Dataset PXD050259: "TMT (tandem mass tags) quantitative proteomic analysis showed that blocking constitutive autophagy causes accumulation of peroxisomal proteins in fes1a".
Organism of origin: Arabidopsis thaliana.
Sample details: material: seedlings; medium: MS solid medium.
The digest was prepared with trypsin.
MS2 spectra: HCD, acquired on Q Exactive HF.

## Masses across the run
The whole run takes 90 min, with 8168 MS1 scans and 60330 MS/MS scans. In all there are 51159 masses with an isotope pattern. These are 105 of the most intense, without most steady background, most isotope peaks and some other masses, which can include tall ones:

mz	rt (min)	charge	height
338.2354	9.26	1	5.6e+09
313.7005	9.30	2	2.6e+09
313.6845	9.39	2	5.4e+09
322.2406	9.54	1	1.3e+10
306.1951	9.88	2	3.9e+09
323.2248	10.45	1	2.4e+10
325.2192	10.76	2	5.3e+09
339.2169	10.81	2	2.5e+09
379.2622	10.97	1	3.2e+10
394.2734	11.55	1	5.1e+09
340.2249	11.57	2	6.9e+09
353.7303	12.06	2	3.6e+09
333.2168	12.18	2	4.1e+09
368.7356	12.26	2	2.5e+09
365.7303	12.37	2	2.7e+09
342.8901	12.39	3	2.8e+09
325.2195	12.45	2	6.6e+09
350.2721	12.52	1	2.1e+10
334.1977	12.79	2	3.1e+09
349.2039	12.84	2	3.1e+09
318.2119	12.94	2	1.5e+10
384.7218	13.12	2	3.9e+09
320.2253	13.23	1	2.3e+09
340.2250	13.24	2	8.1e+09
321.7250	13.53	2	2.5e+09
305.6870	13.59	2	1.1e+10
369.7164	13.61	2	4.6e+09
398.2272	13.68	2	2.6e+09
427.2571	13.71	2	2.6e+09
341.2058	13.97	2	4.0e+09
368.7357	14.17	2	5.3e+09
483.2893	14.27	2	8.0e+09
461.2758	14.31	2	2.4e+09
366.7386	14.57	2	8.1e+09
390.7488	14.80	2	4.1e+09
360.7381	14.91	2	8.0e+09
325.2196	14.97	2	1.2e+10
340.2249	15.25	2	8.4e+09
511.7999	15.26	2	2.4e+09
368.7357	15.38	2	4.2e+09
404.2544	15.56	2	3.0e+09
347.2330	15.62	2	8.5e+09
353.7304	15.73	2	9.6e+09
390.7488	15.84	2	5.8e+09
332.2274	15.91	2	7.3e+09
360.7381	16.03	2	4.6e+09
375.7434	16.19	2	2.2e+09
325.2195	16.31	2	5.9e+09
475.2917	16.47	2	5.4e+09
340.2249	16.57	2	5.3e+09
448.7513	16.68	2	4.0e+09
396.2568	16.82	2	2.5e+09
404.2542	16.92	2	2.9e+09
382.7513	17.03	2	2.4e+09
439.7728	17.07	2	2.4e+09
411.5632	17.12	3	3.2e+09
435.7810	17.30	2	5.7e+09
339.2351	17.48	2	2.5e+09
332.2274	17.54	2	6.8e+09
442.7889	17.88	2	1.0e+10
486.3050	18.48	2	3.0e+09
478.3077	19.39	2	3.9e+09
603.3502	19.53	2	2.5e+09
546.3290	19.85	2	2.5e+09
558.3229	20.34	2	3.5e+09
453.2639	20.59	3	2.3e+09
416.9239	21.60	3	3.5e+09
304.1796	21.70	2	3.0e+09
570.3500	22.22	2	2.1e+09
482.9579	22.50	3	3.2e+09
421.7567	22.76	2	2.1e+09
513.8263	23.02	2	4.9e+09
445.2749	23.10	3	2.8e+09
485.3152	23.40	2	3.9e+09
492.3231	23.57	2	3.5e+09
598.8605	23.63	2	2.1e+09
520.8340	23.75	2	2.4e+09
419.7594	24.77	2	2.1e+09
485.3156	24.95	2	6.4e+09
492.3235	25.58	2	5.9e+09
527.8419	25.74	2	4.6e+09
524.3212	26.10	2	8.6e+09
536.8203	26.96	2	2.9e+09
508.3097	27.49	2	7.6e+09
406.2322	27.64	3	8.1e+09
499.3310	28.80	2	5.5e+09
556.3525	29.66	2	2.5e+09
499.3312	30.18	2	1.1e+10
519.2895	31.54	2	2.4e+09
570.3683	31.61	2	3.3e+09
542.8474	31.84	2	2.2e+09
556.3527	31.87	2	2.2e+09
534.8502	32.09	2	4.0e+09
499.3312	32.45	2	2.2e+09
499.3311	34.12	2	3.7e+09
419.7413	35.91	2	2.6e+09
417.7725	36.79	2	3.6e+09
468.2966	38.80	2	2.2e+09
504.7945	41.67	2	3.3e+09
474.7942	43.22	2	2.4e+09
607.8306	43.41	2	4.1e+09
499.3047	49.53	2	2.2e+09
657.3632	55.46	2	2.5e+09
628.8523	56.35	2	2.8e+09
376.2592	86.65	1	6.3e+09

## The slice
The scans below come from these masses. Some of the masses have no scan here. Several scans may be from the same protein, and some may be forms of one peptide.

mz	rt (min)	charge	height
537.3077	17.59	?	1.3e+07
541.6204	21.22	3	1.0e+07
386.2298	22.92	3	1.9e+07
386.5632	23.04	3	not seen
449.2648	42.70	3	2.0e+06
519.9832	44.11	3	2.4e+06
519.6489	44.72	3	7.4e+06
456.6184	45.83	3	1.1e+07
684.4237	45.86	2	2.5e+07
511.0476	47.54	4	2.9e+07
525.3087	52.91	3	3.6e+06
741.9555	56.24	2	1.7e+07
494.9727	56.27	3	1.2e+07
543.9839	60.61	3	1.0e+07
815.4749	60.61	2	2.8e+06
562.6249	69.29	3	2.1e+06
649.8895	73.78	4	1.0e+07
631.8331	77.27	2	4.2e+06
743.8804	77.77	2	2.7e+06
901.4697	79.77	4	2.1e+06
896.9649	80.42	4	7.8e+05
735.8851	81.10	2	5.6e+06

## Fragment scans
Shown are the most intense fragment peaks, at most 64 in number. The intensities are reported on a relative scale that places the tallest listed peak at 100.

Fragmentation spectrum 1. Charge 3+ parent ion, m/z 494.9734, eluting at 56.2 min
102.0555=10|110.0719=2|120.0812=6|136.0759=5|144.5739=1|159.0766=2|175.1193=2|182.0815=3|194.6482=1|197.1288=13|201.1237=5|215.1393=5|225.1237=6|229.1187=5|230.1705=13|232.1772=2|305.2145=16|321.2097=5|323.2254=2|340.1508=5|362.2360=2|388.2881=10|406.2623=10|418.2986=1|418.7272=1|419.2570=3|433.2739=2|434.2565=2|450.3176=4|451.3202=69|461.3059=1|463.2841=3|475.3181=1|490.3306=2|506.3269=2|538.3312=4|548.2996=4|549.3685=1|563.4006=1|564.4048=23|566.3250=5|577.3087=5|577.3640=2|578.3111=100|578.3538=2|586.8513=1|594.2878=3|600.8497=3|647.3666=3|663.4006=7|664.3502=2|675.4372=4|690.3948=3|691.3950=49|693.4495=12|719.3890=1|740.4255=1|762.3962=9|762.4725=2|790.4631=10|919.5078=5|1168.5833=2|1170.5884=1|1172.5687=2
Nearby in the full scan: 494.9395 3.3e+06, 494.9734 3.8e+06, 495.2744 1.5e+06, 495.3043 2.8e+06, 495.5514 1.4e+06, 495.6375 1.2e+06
Annotation:
  451.3202 y1
  564.4048 y2
  693.4495 y3
  406.2623 b1
  463.2841 b2
  578.3111 b3
  691.3950 b4
  790.4631 b5
  919.5078 b6
  675.4372 y3-H2O
  663.4006 a4
  762.4725 a5
  201.1237 internal-DI-CO
  229.1187 internal-DI
  102.0555 immonium E
  305.2145 intact tag
Hits:
* [TMTpro]-TGDIVEIK[TMTpro] 99%
Protein: Large ribosomal subunit protein bL19cz (At4g17560, Q8W463) (or a close relative)

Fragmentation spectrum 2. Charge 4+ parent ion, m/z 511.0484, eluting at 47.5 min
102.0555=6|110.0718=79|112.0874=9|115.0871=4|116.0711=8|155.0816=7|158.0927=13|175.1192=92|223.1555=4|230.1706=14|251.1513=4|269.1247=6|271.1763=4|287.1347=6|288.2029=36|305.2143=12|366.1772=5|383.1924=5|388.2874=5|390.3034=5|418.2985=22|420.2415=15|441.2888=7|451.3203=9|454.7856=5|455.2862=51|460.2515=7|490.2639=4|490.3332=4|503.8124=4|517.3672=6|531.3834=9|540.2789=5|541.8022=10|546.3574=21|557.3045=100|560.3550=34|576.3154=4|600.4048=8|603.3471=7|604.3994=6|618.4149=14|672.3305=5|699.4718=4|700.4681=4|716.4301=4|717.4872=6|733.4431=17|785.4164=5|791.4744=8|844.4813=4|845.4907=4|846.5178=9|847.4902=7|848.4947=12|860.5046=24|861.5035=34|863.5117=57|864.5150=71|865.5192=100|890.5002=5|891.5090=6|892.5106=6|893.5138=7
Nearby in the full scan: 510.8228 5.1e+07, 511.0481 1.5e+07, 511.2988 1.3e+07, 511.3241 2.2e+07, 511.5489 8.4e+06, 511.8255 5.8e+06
Annotation:
  175.1192 y1
  460.2515 y4
  557.3045 y5
  672.3305 y6
  785.4164 y7
  420.2415 b1
  455.2862 b3²⁺
  503.8124 b4²⁺
  560.3550 b5²⁺
  158.0927 y1-NH3
  540.2789 y5-NH3
  366.1772 internal-HLD
  383.1924 internal-LDPG
  576.3154 internal-PLHLD
  700.4681 internal-GK[TMTpro]PL
  110.0718 immonium H
  112.0874 immonium R-NH3
  305.2143 intact tag
Hits:
* [TMTpro]-N[Deamidated]GK[TMTpro]PLHLDPGLDR 95%
Protein: Histone deacetylase HDT3 (HDT3, Q9LZR5)

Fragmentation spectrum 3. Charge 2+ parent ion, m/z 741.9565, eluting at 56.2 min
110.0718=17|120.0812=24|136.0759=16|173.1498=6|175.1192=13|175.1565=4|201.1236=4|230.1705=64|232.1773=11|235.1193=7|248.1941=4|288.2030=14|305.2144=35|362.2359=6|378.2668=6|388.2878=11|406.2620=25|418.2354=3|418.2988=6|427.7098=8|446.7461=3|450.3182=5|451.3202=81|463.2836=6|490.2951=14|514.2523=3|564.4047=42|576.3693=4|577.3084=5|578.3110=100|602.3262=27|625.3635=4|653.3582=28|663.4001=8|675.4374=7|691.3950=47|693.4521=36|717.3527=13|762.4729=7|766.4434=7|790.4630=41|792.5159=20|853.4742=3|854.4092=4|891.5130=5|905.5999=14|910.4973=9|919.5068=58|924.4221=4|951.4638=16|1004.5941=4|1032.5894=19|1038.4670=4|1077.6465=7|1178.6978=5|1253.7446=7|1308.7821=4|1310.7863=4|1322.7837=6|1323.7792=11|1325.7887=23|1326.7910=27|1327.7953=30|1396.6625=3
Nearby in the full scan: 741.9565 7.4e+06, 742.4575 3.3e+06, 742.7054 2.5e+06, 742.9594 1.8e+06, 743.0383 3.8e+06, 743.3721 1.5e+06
Same neutral mass as scan 1, at another charge and at about the same time. The peaks in common include scan 1's b2, b3, b4, b5, b6, y1, y2 and y3.
Annotation:
  451.3202 y1
  564.4047 y2
  693.4521 y3
  792.5159 y4
  905.5999 y5
  1077.6465 y7
  406.2620 b1
  463.2836 b2
  578.3110 b3
  691.3950 b4
  790.4630 b5
  919.5068 b6
  1032.5894 b7
  675.4374 y3-H2O
  378.2668 a1
  663.4001 a4
  762.4729 a5
  891.5130 a6
  1004.5941 a7
  305.2144 intact tag
Hits:
* [TMTpro]-TGDIVEIK[TMTpro] 99%
Protein: Large ribosomal subunit protein bL19cz (At4g17560, Q8W463) (or a close relative)
Likely interfering peptide: [TMTpro]-GGAYLSGFAM[Oxidation]PHDGAGEIR (3+), giving y1 175.1192, y2 288.2030, b3 490.2951, y6 602.3262, b4 653.3582, y7 717.3527, b5 766.4434, b6 853.4742, y8 854.4092, b7 910.4973, y9 951.4638

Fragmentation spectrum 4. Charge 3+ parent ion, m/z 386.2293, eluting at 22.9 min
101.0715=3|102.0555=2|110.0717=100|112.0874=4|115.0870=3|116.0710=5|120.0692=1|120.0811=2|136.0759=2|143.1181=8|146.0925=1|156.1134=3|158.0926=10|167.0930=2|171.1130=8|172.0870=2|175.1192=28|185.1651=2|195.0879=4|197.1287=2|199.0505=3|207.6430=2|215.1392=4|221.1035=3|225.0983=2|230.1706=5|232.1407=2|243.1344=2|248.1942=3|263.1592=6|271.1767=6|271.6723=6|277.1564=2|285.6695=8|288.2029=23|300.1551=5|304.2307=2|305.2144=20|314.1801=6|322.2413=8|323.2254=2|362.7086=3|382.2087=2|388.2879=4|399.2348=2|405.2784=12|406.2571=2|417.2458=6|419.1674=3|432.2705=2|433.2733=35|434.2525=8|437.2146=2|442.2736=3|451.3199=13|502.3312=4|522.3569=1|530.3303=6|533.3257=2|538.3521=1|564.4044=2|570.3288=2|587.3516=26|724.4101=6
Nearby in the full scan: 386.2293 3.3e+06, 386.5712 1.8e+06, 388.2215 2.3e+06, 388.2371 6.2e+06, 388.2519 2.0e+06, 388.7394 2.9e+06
Annotation:
  175.1192 y1
  288.2029 y2
  417.2458 y3
  530.3303 y4
  587.3516 y5
  724.4101 y6
  362.7086 y6²⁺
  433.2733 b1
  570.3288 b2
  285.6695 b2²⁺
  314.1801 b3²⁺
  158.0926 y1-NH3
  271.1767 y2-NH3
  399.2348 y3-H2O
  277.1564 b2-NH3²⁺
  405.2784 a1
  143.1181 internal-GI-CO
  167.0930 internal-HG-CO
  171.1130 internal-GI
  195.0879 internal-HG
  215.1392 internal-IE-CO
  243.1344 internal-IE
  300.1551 internal-GIE
  437.2146 internal-HGIE
  101.0715 immonium Q
  102.0555 immonium E
  110.0717 immonium H
  112.0874 immonium R-NH3
  305.2144 intact tag
Hits:
* [TMTpro]-QHGIEIR 99%
Protein: UDP-glucuronic acid decarboxylase 3 (UXS3, Q9FIE8) (or a close relative)

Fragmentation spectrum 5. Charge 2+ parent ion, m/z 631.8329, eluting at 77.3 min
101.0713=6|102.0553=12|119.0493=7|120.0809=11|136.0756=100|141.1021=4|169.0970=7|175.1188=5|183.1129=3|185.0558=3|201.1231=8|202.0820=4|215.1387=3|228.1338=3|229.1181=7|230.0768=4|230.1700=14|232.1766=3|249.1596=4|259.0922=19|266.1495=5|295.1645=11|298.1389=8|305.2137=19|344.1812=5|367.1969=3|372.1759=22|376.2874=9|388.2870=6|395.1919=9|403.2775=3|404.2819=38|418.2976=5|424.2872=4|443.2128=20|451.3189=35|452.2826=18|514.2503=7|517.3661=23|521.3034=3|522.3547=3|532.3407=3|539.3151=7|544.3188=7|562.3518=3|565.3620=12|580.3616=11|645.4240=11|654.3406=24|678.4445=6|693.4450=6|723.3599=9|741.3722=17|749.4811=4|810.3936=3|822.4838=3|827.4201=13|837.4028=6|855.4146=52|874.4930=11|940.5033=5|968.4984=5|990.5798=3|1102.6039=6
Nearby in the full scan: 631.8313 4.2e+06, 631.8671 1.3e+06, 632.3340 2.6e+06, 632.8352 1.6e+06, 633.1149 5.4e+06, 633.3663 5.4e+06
Annotation:
  295.1645 y2
  452.2826 b1
  539.3151 b2
  654.3406 b3
  741.3722 b4
  855.4146 b5
  968.4984 b6
  521.3034 b2-H2O
  723.3599 b4-H2O
  837.4028 b5-H2O
  424.2872 a1
  827.4201 a5
  940.5033 a6
  120.0809 immonium F
  136.0756 immonium Y
  305.2137 intact tag
Hits:
* [TMTpro]-FSDSNLYL 99%
Protein: hypothetical protein (AT9943_LOCUS15366, A0A7G2EWN6)

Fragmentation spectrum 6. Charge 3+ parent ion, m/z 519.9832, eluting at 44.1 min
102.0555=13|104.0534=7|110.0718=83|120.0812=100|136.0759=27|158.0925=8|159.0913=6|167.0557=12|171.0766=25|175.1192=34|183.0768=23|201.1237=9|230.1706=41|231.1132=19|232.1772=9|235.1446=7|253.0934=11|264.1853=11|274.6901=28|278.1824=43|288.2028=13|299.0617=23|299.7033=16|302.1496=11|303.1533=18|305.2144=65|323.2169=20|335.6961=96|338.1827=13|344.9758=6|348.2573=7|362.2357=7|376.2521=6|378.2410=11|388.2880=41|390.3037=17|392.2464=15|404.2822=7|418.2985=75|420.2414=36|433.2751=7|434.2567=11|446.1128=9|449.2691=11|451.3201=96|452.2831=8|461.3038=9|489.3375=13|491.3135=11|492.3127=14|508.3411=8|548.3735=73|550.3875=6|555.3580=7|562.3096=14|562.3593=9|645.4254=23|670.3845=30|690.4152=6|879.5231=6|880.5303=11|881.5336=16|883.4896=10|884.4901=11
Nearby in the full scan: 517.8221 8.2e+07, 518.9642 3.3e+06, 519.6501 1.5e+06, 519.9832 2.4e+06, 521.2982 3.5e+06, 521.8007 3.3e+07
Annotation:
  451.3201 y1
  548.3735 y2
  274.6901 y2²⁺
  645.4254 y3
  323.2169 y3²⁺
  418.2985 b1
  555.3580 b2
  278.1824 b2²⁺
  670.3845 b3
  335.6961 b3²⁺
  390.3037 a1
  253.0934 internal-HD
  102.0555 immonium E
  110.0718 immonium H
  305.2144 intact tag
Hits:
* [TMTpro]-LHDIEPPK[TMTpro] isolated at M+1 95%
Protein: Anthranilate synthase alpha subunit 1, chloroplastic (ASA1, P32068)

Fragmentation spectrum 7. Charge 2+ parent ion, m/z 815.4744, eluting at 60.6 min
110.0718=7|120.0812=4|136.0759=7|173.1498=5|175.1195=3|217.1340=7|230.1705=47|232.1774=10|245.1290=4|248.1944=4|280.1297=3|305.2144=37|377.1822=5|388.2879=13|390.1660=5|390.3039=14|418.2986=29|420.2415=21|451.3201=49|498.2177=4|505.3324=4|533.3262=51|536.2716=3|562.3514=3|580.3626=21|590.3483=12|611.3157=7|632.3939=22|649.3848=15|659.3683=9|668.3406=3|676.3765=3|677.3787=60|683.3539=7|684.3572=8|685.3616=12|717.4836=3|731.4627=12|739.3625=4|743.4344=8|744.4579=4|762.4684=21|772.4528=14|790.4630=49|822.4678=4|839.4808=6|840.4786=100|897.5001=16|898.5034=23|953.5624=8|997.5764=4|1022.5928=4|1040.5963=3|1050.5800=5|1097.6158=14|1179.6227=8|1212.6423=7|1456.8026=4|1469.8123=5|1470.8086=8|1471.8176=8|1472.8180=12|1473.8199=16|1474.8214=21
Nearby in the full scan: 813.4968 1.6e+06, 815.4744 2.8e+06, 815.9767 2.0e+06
Annotation:
  451.3201 y1
  580.3626 y2
  840.4786 y4
  953.5624 y5
  1040.5963 y6
  1097.6158 y7
  1212.6423 y8
  418.2986 b1
  533.3262 b2
  590.3483 b3
  677.3787 b4
  790.4630 b5
  1050.5800 b7
  1179.6227 b8
  822.4678 y4-H2O
  1022.5928 y6-H2O
  659.3683 b4-H2O
  772.4528 b5-H2O
  390.3039 a1
  505.3324 a2
  562.3514 a3
  649.3848 a4
  762.4684 a5
  390.1660 internal-PYE
  136.0759 immonium Y
  305.2144 intact tag
Hits:
* [TMTpro]-LDGSLPYEK[TMTpro] 99%
Protein: Anthranilate synthase alpha subunit 1, chloroplastic (ASA1, P32068)

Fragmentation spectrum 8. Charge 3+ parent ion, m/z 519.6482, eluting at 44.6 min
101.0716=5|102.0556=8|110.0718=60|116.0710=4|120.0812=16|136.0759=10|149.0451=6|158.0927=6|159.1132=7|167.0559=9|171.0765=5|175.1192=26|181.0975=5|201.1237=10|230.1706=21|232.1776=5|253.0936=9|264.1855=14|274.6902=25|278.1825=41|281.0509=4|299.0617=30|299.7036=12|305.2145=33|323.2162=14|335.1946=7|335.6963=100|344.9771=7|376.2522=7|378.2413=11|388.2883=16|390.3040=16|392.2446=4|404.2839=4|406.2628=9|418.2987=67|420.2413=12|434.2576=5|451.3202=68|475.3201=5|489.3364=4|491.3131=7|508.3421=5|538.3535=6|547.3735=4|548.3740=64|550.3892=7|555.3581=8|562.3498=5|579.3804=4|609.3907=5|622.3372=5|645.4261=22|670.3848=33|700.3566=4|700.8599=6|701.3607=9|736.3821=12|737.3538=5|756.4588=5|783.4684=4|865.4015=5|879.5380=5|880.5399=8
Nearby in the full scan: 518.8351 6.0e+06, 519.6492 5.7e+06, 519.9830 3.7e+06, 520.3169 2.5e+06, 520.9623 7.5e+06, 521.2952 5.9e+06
Annotation:
  451.3202 y1
  548.3740 y2
  274.6902 y2²⁺
  645.4261 y3
  323.2162 y3²⁺
  418.2987 b1
  555.3581 b2
  278.1825 b2²⁺
  670.3848 b3
  335.6963 b3²⁺
  783.4684 b4
  756.4588 y4-H2O
  390.3040 a1
  253.0936 internal-HD
  102.0556 immonium E
  110.0718 immonium H
  305.2145 intact tag
Hits:
* [TMTpro]-LHDIEPPK[TMTpro] 99%
Protein: Anthranilate synthase alpha subunit 1, chloroplastic (ASA1, P32068)

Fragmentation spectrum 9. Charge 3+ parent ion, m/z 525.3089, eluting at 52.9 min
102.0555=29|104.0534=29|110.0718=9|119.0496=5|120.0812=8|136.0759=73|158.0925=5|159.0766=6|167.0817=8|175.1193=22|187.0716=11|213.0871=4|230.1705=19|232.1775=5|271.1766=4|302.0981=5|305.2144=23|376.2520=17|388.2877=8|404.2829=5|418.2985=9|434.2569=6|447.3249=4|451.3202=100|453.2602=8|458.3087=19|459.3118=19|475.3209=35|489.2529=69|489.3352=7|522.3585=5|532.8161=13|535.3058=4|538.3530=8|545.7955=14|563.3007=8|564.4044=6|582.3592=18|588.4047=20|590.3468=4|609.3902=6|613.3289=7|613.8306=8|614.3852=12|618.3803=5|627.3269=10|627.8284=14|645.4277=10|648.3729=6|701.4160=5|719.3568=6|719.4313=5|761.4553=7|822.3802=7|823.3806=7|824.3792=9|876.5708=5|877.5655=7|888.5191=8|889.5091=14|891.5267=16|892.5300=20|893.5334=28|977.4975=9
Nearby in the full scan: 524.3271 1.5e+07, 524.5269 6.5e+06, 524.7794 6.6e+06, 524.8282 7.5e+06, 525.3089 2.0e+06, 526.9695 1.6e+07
Annotation:
  451.3202 y1
  614.3852 y2
  376.2520 b1
  475.3209 b2
  588.4047 b3
  645.4277 b4
  447.3249 a2
  302.0981 internal-GED
  102.0555 immonium E
  136.0759 immonium Y
  305.2144 intact tag
Hits:
* [TMTpro]-AVLGEDAYK[TMTpro] 95%
Protein: Haloacid dehalogenase-like hydrolase domain-containing protein At2g33255 (At2g33255, Q8RYE9)

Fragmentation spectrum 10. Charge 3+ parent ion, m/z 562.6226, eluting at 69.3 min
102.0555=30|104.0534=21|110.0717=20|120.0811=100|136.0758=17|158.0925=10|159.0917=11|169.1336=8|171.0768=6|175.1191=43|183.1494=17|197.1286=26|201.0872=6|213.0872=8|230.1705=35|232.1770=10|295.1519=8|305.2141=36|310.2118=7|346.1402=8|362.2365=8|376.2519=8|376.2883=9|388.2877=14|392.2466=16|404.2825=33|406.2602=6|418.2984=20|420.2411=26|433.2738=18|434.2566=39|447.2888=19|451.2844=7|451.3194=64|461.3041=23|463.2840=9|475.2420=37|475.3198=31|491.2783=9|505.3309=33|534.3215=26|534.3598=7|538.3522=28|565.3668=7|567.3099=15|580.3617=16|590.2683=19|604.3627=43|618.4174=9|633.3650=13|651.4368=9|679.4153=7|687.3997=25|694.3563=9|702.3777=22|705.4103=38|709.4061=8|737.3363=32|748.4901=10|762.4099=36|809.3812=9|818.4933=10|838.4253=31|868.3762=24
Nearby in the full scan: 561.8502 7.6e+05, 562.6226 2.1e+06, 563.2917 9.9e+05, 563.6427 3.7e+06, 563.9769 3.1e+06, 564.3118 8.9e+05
Annotation:
  175.1191 y1
  475.2420 y3
  590.2683 y4
  737.3363 y5
  868.3762 y6
  404.2825 b1
  475.3198 b2
  604.3627 b3
  705.4103 b4
  818.4933 b5
  158.0925 y1-NH3
  295.1519 y2-NH3
  687.3997 b4-H2O
  376.2883 a1
  102.0555 immonium E
  104.0534 immonium M
  110.0717 immonium H
  120.0811 immonium F
  136.0758 immonium Y
  305.2141 intact tag
Hits:
* [TMTpro]-VAETLMFDYHR 90%
Protein: UDP-glucuronic acid decarboxylase 3 (UXS3, Q9FIE8) (or a close relative)

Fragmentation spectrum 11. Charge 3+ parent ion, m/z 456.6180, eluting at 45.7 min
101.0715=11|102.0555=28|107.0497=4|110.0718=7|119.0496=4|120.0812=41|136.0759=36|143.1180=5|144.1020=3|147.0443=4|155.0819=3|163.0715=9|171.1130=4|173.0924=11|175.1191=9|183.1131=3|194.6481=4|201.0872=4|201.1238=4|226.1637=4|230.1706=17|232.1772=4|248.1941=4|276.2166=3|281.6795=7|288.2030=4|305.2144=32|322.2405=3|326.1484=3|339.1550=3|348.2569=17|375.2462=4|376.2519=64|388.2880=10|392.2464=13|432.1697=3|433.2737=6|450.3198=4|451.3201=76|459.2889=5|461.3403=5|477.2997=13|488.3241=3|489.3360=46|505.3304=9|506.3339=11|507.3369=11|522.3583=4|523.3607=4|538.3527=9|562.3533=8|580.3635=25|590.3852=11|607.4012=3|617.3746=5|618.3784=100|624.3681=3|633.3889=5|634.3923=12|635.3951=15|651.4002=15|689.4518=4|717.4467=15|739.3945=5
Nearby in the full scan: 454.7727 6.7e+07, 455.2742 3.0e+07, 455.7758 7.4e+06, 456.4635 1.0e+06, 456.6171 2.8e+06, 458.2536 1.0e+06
Annotation:
  451.3201 y1
  226.1637 y1²⁺
  580.3635 y2
  651.4002 y3
  376.2519 b1
  489.3360 b2
  618.3784 b3
  717.4467 b4
  562.3533 y2-H2O
  281.6795 y2-H2O²⁺
  633.3889 y3-H2O
  348.2569 a1
  461.3403 a2
  590.3852 a3
  689.4518 a4
  143.1180 internal-VA-CO
  171.1130 internal-VA
  173.0924 internal-AE-CO
  201.0872 internal-AE
  102.0555 immonium E
  305.2144 intact tag
Hits:
* [TMTpro]-AIEVAEK[TMTpro] 95%
Protein: Large ribosomal subunit protein bL19cz (At4g17560, Q8W463) (or a close relative)

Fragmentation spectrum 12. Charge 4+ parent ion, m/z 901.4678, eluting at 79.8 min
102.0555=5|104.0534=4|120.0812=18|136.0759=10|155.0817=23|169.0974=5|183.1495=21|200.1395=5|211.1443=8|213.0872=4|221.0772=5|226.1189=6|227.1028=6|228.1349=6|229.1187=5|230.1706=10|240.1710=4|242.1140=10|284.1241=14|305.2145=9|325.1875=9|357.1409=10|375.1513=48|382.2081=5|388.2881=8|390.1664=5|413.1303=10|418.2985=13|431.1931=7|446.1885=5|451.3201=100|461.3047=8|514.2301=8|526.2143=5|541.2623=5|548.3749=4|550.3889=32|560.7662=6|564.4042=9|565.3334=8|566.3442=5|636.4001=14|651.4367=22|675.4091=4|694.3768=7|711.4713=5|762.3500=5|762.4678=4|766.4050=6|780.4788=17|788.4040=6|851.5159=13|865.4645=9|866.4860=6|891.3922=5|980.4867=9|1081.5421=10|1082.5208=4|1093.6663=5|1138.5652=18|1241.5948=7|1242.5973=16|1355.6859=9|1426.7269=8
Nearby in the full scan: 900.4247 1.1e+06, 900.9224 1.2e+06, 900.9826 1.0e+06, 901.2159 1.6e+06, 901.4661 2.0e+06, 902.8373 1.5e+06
Annotation:
  451.3201 y1
  550.3889 y2
  651.4367 y3
  780.4788 y4
  851.5159 y5
  418.2985 b1
  565.3334 b2
  694.3768 b3
  762.4678 y4-H2O
  284.1241 internal-PGE
  325.1875 internal-PIN
  382.2081 internal-GPIN
  431.1931 internal-PGEF
  102.0555 immonium E
  104.0534 immonium M
  120.0812 immonium F
  305.2145 intact tag
Hits:
* [TMTpro]-LM[Oxidation]EGNDTGPINIGNPGEFTMVELAETVK[TMTpro] isolated at M+2 80%
* [TMTpro]-LM[Oxidation]EGNDTGPINIGN[Deamidated]PGEFTMVELAETVK[TMTpro] isolated at M+1 5%
Protein: UDP-glucuronic acid decarboxylase 3 (UXS3, Q9FIE8)

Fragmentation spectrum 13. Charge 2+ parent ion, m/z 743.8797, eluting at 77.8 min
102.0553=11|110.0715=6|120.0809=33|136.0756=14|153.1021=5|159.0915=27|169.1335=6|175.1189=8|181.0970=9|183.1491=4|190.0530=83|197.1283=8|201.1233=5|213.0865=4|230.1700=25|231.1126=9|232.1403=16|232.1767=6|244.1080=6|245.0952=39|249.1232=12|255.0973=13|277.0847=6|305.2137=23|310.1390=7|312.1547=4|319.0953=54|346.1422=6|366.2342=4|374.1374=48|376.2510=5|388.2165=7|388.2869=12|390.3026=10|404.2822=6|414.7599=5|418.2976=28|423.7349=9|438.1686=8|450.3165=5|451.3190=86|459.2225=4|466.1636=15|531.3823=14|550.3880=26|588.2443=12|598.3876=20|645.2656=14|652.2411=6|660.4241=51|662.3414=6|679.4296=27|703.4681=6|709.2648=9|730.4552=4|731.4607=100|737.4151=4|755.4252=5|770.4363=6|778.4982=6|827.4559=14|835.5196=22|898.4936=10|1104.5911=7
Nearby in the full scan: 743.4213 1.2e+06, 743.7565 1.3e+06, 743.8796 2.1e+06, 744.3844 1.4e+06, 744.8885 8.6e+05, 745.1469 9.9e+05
Annotation:
  451.3190 y1
  550.3880 y2
  679.4296 y3
  778.4982 y4
  835.5196 y5
  190.0530 b1
  319.0953 b2
  466.1636 b3
  652.2411 b4
  709.2648 b5
  255.0973 b2-CH4SO
  588.2443 b4-CH4SO
  645.2656 b5-CH4SO
  438.1686 a3
  102.0553 immonium E
  120.0809 immonium F
  159.0915 immonium W
  305.2137 intact tag
Hits:
* [Acetyl]-M[Oxidation]EFWGVEVK[TMTpro] 99%
Protein: Histone deacetylase HDT3 (HDT3, Q9LZR5)
Likely interfering peptide: [TMTpro]-ILEAPM[Oxidation]EIIAGGDFK[TMTpro] (3+), giving b2 531.3823, y2 598.3876, b3 660.4241, b4 731.4607, y4 770.4363, y5 827.4559, y6 898.4936, b7 1104.5911

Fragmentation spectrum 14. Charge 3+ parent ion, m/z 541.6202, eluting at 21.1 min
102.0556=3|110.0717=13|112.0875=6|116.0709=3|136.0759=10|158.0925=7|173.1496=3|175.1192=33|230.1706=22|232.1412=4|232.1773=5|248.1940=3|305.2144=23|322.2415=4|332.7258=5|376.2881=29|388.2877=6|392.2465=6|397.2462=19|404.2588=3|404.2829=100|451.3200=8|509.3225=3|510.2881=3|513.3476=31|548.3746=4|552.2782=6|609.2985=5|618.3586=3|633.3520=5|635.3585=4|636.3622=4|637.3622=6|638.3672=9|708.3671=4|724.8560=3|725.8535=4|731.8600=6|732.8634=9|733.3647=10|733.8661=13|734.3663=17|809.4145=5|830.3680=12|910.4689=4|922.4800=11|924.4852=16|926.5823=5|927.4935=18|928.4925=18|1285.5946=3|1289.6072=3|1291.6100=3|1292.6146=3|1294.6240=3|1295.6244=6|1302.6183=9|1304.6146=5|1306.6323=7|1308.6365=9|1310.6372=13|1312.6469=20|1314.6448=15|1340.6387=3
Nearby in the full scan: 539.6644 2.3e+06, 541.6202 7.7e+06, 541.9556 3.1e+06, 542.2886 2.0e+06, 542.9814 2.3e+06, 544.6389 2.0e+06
Annotation:
  175.1192 y1
  332.7258 y3²⁺
  397.2462 y4²⁺
  392.2465 b1
  552.2782 b2
  830.3680 b4
  158.0925 y1-NH3
  102.0556 immonium E
  112.0875 immonium R-NH3
  136.0759 immonium Y
  305.2144 intact tag
Hits:
* [TMTpro]-SC[Carbamidomethyl]YDEGK[TMTpro]R 99%
Protein: UDP-glucuronic acid decarboxylase 3 (UXS3, Q9FIE8) (or a close relative)
Likely interfering peptide: [TMTpro]-C[Carbamidomethyl]GSVTVR (2+), giving b3 609.2985, y6 618.3586, b4 708.3671, b5 809.4145

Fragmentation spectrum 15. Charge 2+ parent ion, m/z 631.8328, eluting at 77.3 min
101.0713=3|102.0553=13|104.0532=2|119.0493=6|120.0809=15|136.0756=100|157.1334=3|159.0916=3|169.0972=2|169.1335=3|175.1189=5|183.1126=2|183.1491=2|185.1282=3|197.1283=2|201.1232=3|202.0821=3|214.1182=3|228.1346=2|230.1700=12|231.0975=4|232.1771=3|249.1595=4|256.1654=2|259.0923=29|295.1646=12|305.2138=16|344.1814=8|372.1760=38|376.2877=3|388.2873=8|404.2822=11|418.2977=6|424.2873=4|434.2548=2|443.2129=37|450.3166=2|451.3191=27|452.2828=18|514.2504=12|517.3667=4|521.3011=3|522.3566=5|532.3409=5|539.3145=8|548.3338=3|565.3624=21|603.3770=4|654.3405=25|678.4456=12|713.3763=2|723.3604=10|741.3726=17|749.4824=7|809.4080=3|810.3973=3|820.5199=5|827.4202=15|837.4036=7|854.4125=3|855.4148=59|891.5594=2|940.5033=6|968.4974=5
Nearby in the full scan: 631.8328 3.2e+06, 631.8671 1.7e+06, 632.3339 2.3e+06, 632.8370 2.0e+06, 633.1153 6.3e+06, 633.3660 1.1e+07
Same precursor as scan 5 and at about the same time. Recurring here: scan 5's b1, b2, b3, b4, b5, b6 and y2.
Annotation:
  295.1646 y2
  452.2828 b1
  539.3145 b2
  654.3405 b3
  741.3726 b4
  855.4148 b5
  968.4974 b6
  521.3011 b2-H2O
  723.3604 b4-H2O
  837.4036 b5-H2O
  424.2873 a1
  713.3763 a4
  827.4202 a5
  940.5033 a6
  202.0821 internal-SN
  228.1346 internal-NL
  120.0809 immonium F
  136.0756 immonium Y
  305.2138 intact tag
Hits:
* [TMTpro]-FSDSNLYL 98%
Protein: hypothetical protein (AT9943_LOCUS15366, A0A7G2EWN6)

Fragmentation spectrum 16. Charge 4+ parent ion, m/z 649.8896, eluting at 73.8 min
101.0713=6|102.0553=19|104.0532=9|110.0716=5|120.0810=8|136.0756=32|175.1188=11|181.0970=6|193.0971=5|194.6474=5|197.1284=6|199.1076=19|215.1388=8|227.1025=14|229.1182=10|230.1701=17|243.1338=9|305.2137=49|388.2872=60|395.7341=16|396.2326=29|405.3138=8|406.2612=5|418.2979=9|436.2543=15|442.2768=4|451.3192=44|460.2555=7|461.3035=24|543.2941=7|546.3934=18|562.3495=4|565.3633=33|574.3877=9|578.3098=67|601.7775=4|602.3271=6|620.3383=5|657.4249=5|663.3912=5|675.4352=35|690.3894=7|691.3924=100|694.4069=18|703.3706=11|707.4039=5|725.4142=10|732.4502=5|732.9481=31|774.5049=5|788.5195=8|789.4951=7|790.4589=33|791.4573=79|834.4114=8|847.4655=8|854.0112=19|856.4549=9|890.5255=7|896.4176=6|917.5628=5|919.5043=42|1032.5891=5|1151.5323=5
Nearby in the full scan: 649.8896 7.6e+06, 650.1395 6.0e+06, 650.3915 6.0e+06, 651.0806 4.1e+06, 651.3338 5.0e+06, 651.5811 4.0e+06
Against scan 3, this peptide measures about 1113.63 Da heavier. Recurring here: scan 3's b1, b3, b4, b5, b6, b7 and y1.
Annotation:
  451.3192 y1
  565.3633 y2
  694.4069 y3
  791.4573 y4
  396.2326 y4²⁺
  890.5255 y5
  406.2612 b1
  578.3098 b3
  691.3924 b4
  790.4589 b5
  919.5043 b6
  1032.5891 b7
  732.9481 b8²⁺
  789.4951 b9²⁺
  854.0112 b10²⁺
  197.1284 internal-VP
  199.1076 internal-PE-CO
  215.1388 internal-EI-CO
  227.1025 internal-PE
  229.1182 internal-DI
  243.1338 internal-EI
  546.3934 internal-IK[TMTpro]
  657.4249 internal-EIK[TMTpro]-H2O
  675.4352 internal-EIK[TMTpro]
  774.5049 internal-VEIK[TMTpro]
  788.5195 internal-EIK[TMTpro]L
  102.0553 immonium E
  305.2137 intact tag
Hits:
* [TMTpro]-TGDIVEIK[TMTpro]LEVPENK[TMTpro] 99%
Protein: Large ribosomal subunit protein bL19cz (At4g17560, Q8W463) (or a close relative)
Likely interfering peptide: [TMTpro]-MPSAVGYQPTLSTEMGTLQER (4+), giving y1 175.1188, b3 620.3383, y6 703.3706, y7 834.4114, b6 847.4655, y10 1151.5323

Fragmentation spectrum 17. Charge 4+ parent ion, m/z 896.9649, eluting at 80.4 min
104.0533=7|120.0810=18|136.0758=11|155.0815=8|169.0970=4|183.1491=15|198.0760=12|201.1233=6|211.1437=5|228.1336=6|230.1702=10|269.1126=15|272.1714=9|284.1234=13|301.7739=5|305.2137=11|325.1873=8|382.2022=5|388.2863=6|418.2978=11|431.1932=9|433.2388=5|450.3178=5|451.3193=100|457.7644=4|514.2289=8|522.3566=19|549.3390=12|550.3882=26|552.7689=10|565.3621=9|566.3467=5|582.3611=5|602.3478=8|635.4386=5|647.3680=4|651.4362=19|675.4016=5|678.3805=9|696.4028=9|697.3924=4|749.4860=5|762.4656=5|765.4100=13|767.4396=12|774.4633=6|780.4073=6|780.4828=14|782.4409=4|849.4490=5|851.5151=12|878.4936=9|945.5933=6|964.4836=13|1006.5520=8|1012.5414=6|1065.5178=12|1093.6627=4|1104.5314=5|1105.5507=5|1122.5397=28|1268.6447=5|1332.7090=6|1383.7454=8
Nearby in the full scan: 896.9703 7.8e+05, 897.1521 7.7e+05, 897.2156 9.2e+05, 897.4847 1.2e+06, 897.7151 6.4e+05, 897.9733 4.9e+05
Annotation:
  451.3193 y1
  550.3882 y2
  651.4362 y3
  780.4828 y4
  851.5151 y5
  418.2978 b1
  549.3390 b2
  678.3805 b3
  849.4490 b5
  1065.5178 b7
  1122.5397 b8
  762.4656 y4-H2O
  1104.5314 b8-H2O
  155.0815 internal-GP
  183.1491 internal-PI-CO
  201.1233 internal-TV
  211.1437 internal-PI
  228.1336 internal-IN
  284.1234 internal-PGE
  325.1873 internal-PIN
  431.1932 internal-PGEF
  104.0533 immonium M
  120.0810 immonium F
  305.2137 intact tag
Hits:
* [TMTpro]-LMEGNDTGPINIGNPGEFTMVELAETVK[TMTpro] 90%
Protein: UDP-glucuronic acid decarboxylase 3 (UXS3, Q9FIE8)

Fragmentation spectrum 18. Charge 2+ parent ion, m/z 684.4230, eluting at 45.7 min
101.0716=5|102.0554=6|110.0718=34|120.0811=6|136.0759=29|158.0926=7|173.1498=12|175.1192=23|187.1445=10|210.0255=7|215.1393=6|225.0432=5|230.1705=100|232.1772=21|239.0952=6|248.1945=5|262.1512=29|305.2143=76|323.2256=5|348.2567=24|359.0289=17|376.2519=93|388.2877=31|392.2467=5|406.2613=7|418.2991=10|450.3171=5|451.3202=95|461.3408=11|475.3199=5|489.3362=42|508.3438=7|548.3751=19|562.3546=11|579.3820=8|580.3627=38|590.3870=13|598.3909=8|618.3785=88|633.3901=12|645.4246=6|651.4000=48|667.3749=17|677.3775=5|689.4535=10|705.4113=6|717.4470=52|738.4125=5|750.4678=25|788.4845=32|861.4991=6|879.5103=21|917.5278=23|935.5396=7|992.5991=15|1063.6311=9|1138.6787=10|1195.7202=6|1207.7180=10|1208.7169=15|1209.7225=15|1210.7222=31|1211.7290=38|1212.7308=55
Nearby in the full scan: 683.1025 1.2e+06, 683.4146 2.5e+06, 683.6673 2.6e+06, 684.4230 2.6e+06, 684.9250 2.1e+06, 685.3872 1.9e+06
Same neutral mass as scan 11, at another charge and at about the same time. The peaks in common include that scan's b1, b2, b3, b4, y1, y2 and y3.
Annotation:
  451.3202 y1
  580.3627 y2
  651.4000 y3
  750.4678 y4
  879.5103 y5
  992.5991 y6
  376.2519 b1
  489.3362 b2
  618.3785 b3
  717.4470 b4
  788.4845 b5
  917.5278 b6
  562.3546 y2-H2O
  633.3901 y3-H2O
  861.4991 y5-H2O
  348.2567 a1
  461.3408 a2
  590.3870 a3
  689.4535 a4
  102.0554 immonium E
  305.2143 intact tag
Hits:
* [TMTpro]-AIEVAEK[TMTpro] 99%
Protein: Large ribosomal subunit protein bL19cz (At4g17560, Q8W463) (or a close relative)

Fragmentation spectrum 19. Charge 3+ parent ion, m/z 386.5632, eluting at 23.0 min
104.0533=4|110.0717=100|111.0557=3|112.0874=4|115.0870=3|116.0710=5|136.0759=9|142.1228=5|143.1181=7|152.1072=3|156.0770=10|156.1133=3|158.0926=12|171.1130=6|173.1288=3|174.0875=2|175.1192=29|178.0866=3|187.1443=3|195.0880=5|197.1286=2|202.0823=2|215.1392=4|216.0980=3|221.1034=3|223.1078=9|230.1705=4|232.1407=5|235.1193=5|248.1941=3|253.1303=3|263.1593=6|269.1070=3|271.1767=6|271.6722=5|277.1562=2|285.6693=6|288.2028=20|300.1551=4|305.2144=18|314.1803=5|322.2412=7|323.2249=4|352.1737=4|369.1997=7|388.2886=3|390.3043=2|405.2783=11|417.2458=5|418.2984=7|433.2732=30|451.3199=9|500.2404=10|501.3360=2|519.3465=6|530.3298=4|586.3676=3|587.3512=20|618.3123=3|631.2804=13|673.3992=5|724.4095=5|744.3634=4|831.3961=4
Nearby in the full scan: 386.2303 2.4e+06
Annotation:
  175.1192 y1
  288.2028 y2
  417.2458 y3
  530.3298 y4
  587.3512 y5
  724.4095 y6
  433.2732 b1
  285.6693 b2²⁺
  314.1803 b3²⁺
  158.0926 y1-NH3
  271.1767 y2-NH3
  277.1562 b2-NH3²⁺
  405.2783 a1
  143.1181 internal-GI-CO
  171.1130 internal-GI
  195.0880 internal-HG
  300.1551 internal-GIE
  110.0717 immonium H
  112.0874 immonium R-NH3
  305.2144 intact tag
Hits:
* [TMTpro]-QHGIEIR isolated at M+1 99%
Protein: UDP-glucuronic acid decarboxylase 3 (UXS3, Q9FIE8) (or a close relative)

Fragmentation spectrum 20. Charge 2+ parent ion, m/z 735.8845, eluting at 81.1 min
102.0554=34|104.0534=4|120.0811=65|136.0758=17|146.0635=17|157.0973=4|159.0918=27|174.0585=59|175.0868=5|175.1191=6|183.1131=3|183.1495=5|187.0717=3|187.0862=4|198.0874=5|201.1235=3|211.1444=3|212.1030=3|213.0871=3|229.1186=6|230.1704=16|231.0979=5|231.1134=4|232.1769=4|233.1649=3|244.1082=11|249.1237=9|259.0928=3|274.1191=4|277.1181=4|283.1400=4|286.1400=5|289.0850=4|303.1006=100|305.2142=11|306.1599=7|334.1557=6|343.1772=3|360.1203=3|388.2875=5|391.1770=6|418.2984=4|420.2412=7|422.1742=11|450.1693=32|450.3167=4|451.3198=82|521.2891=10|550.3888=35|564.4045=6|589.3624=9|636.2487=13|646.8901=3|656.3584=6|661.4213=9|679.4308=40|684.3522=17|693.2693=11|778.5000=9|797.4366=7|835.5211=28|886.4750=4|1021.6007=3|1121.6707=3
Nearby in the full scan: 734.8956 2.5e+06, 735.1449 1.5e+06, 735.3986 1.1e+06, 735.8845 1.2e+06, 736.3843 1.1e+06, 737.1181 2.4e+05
Relative to scan 13, this peptide measures about 15.99 Da lighter. Shared peaks include that scan's y1, y2, y3, y4 and y5. Moved by the same mass: that scan's b1 to 174.0585, b2 to 303.1006, b3 to 450.1693, b4 to 636.2487, b5 to 693.2693.
Annotation:
  451.3198 y1
  550.3888 y2
  679.4308 y3
  778.5000 y4
  835.5211 y5
  1021.6007 y6
  174.0585 b1
  303.1006 b2
  450.1693 b3
  636.2487 b4
  693.2693 b5
  661.4213 y3-H2O
  146.0635 a1
  422.1742 a3
  157.0973 internal-GV
  201.1235 internal-VE-CO
  229.1186 internal-VE
  244.1082 internal-WG
  249.1237 internal-EF-CO
  277.1181 internal-EF
  286.1400 internal-GVE
  306.1599 internal-FW-CO
  334.1557 internal-FW
  343.1772 internal-WGV
  391.1770 internal-FWG
  102.0554 immonium E
  104.0534 immonium M
  120.0811 immonium F
  159.0918 immonium W
  305.2142 intact tag
Hits:
* [Acetyl]-MEFWGVEVK[TMTpro] 99%
Protein: Histone deacetylase HDT3 (HDT3, Q9LZR5)

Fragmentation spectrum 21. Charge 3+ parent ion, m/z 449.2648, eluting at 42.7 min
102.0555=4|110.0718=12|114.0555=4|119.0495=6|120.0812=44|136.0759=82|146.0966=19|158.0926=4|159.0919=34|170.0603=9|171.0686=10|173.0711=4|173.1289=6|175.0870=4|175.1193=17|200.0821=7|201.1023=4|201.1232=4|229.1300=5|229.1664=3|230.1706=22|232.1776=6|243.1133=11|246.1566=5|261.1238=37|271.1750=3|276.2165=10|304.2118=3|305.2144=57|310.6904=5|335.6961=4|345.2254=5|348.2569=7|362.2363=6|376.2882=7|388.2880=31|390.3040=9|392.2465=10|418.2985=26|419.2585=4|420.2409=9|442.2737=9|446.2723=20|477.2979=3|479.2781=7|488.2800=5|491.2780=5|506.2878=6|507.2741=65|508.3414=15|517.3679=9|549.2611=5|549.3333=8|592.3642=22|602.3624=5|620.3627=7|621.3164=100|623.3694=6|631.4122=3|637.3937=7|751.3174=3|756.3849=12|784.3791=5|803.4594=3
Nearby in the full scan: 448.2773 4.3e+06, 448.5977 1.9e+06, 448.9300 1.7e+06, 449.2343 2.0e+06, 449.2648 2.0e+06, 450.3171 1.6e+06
Annotation: no ion series assigned
Hits: unidentified

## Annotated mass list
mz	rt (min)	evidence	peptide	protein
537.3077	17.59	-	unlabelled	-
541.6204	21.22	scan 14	[TMTpro]-SC[Carbamidomethyl]YDEGK[TMTpro]R	UXS3 (or a close relative)
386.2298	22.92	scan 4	[TMTpro]-QHGIEIR	UXS3 (or a close relative)
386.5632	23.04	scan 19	[TMTpro]-QHGIEIR isolated at M+1	UXS3 (or a close relative)
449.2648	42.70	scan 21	unlabelled	-
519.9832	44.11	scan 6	[TMTpro]-LHDIEPPK[TMTpro] isolated at M+1	ASA1
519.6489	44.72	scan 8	[TMTpro]-LHDIEPPK[TMTpro]	ASA1
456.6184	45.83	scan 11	[TMTpro]-AIEVAEK[TMTpro]	At4g17560 (or a close relative)
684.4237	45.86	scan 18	[TMTpro]-AIEVAEK[TMTpro]	At4g17560 (or a close relative)
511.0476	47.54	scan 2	[TMTpro]-N[Deamidated]GK[TMTpro]PLHLDPGLDR	HDT3
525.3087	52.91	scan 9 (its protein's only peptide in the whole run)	[TMTpro]-AVLGEDAYK[TMTpro]	At2g33255 (rests on one peptide)
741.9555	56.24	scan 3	[TMTpro]-TGDIVEIK[TMTpro]	At4g17560 (or a close relative)
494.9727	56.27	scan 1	[TMTpro]-TGDIVEIK[TMTpro]	At4g17560 (or a close relative)
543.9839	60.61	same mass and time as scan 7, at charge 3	[TMTpro]-LDGSLPYEK[TMTpro]	ASA1
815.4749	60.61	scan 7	[TMTpro]-LDGSLPYEK[TMTpro]	ASA1
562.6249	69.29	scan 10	[TMTpro]-VAETLMFDYHR	UXS3 (or a close relative)
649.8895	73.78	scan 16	[TMTpro]-TGDIVEIK[TMTpro]LEVPENK[TMTpro]	At4g17560 (or a close relative)
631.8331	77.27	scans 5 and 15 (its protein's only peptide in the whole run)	[TMTpro]-FSDSNLYL	hypothetical protein (A0A7G2EWN6) (rests on one peptide)
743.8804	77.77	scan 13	[Acetyl]-M[Oxidation]EFWGVEVK[TMTpro]	HDT3
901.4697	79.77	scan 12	[TMTpro]-LM[Oxidation]EGNDTGPINIGNPGEFTMVELAETVK[TMTpro] isolated at M+2 (uncertain)	UXS3
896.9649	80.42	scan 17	[TMTpro]-LMEGNDTGPINIGNPGEFTMVELAETVK[TMTpro]	UXS3
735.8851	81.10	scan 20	[Acetyl]-MEFWGVEVK[TMTpro]	HDT3

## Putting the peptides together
- Scans 1, 3, 11, 16 and 18: 3 peptides of Large ribosomal subunit protein bL19cz (At4g17560, Q8W463). These scans cover residues 122-128 and 137-151 of its 225 residues. Each could also come from a close relative.
- Scans 2, 13 and 20: 2 peptides of Histone deacetylase HDT3 (HDT3, Q9LZR5). These scans cover residues 1-22 of its 294 residues.
- Scans 4, 10, 12, 14, 17 and 19: 4 peptides of UDP-glucuronic acid decarboxylase 3 (UXS3, Q9FIE8). These scans cover residues 171-196 and 254-281 of its 342 residues. 3 of the peptides could also come from a close relative.
- Scans 6, 7 and 8: 2 peptides of Anthranilate synthase alpha subunit 1, chloroplastic (ASA1, P32068). These scans cover residues 251-259 and 275-282 of its 595 residues.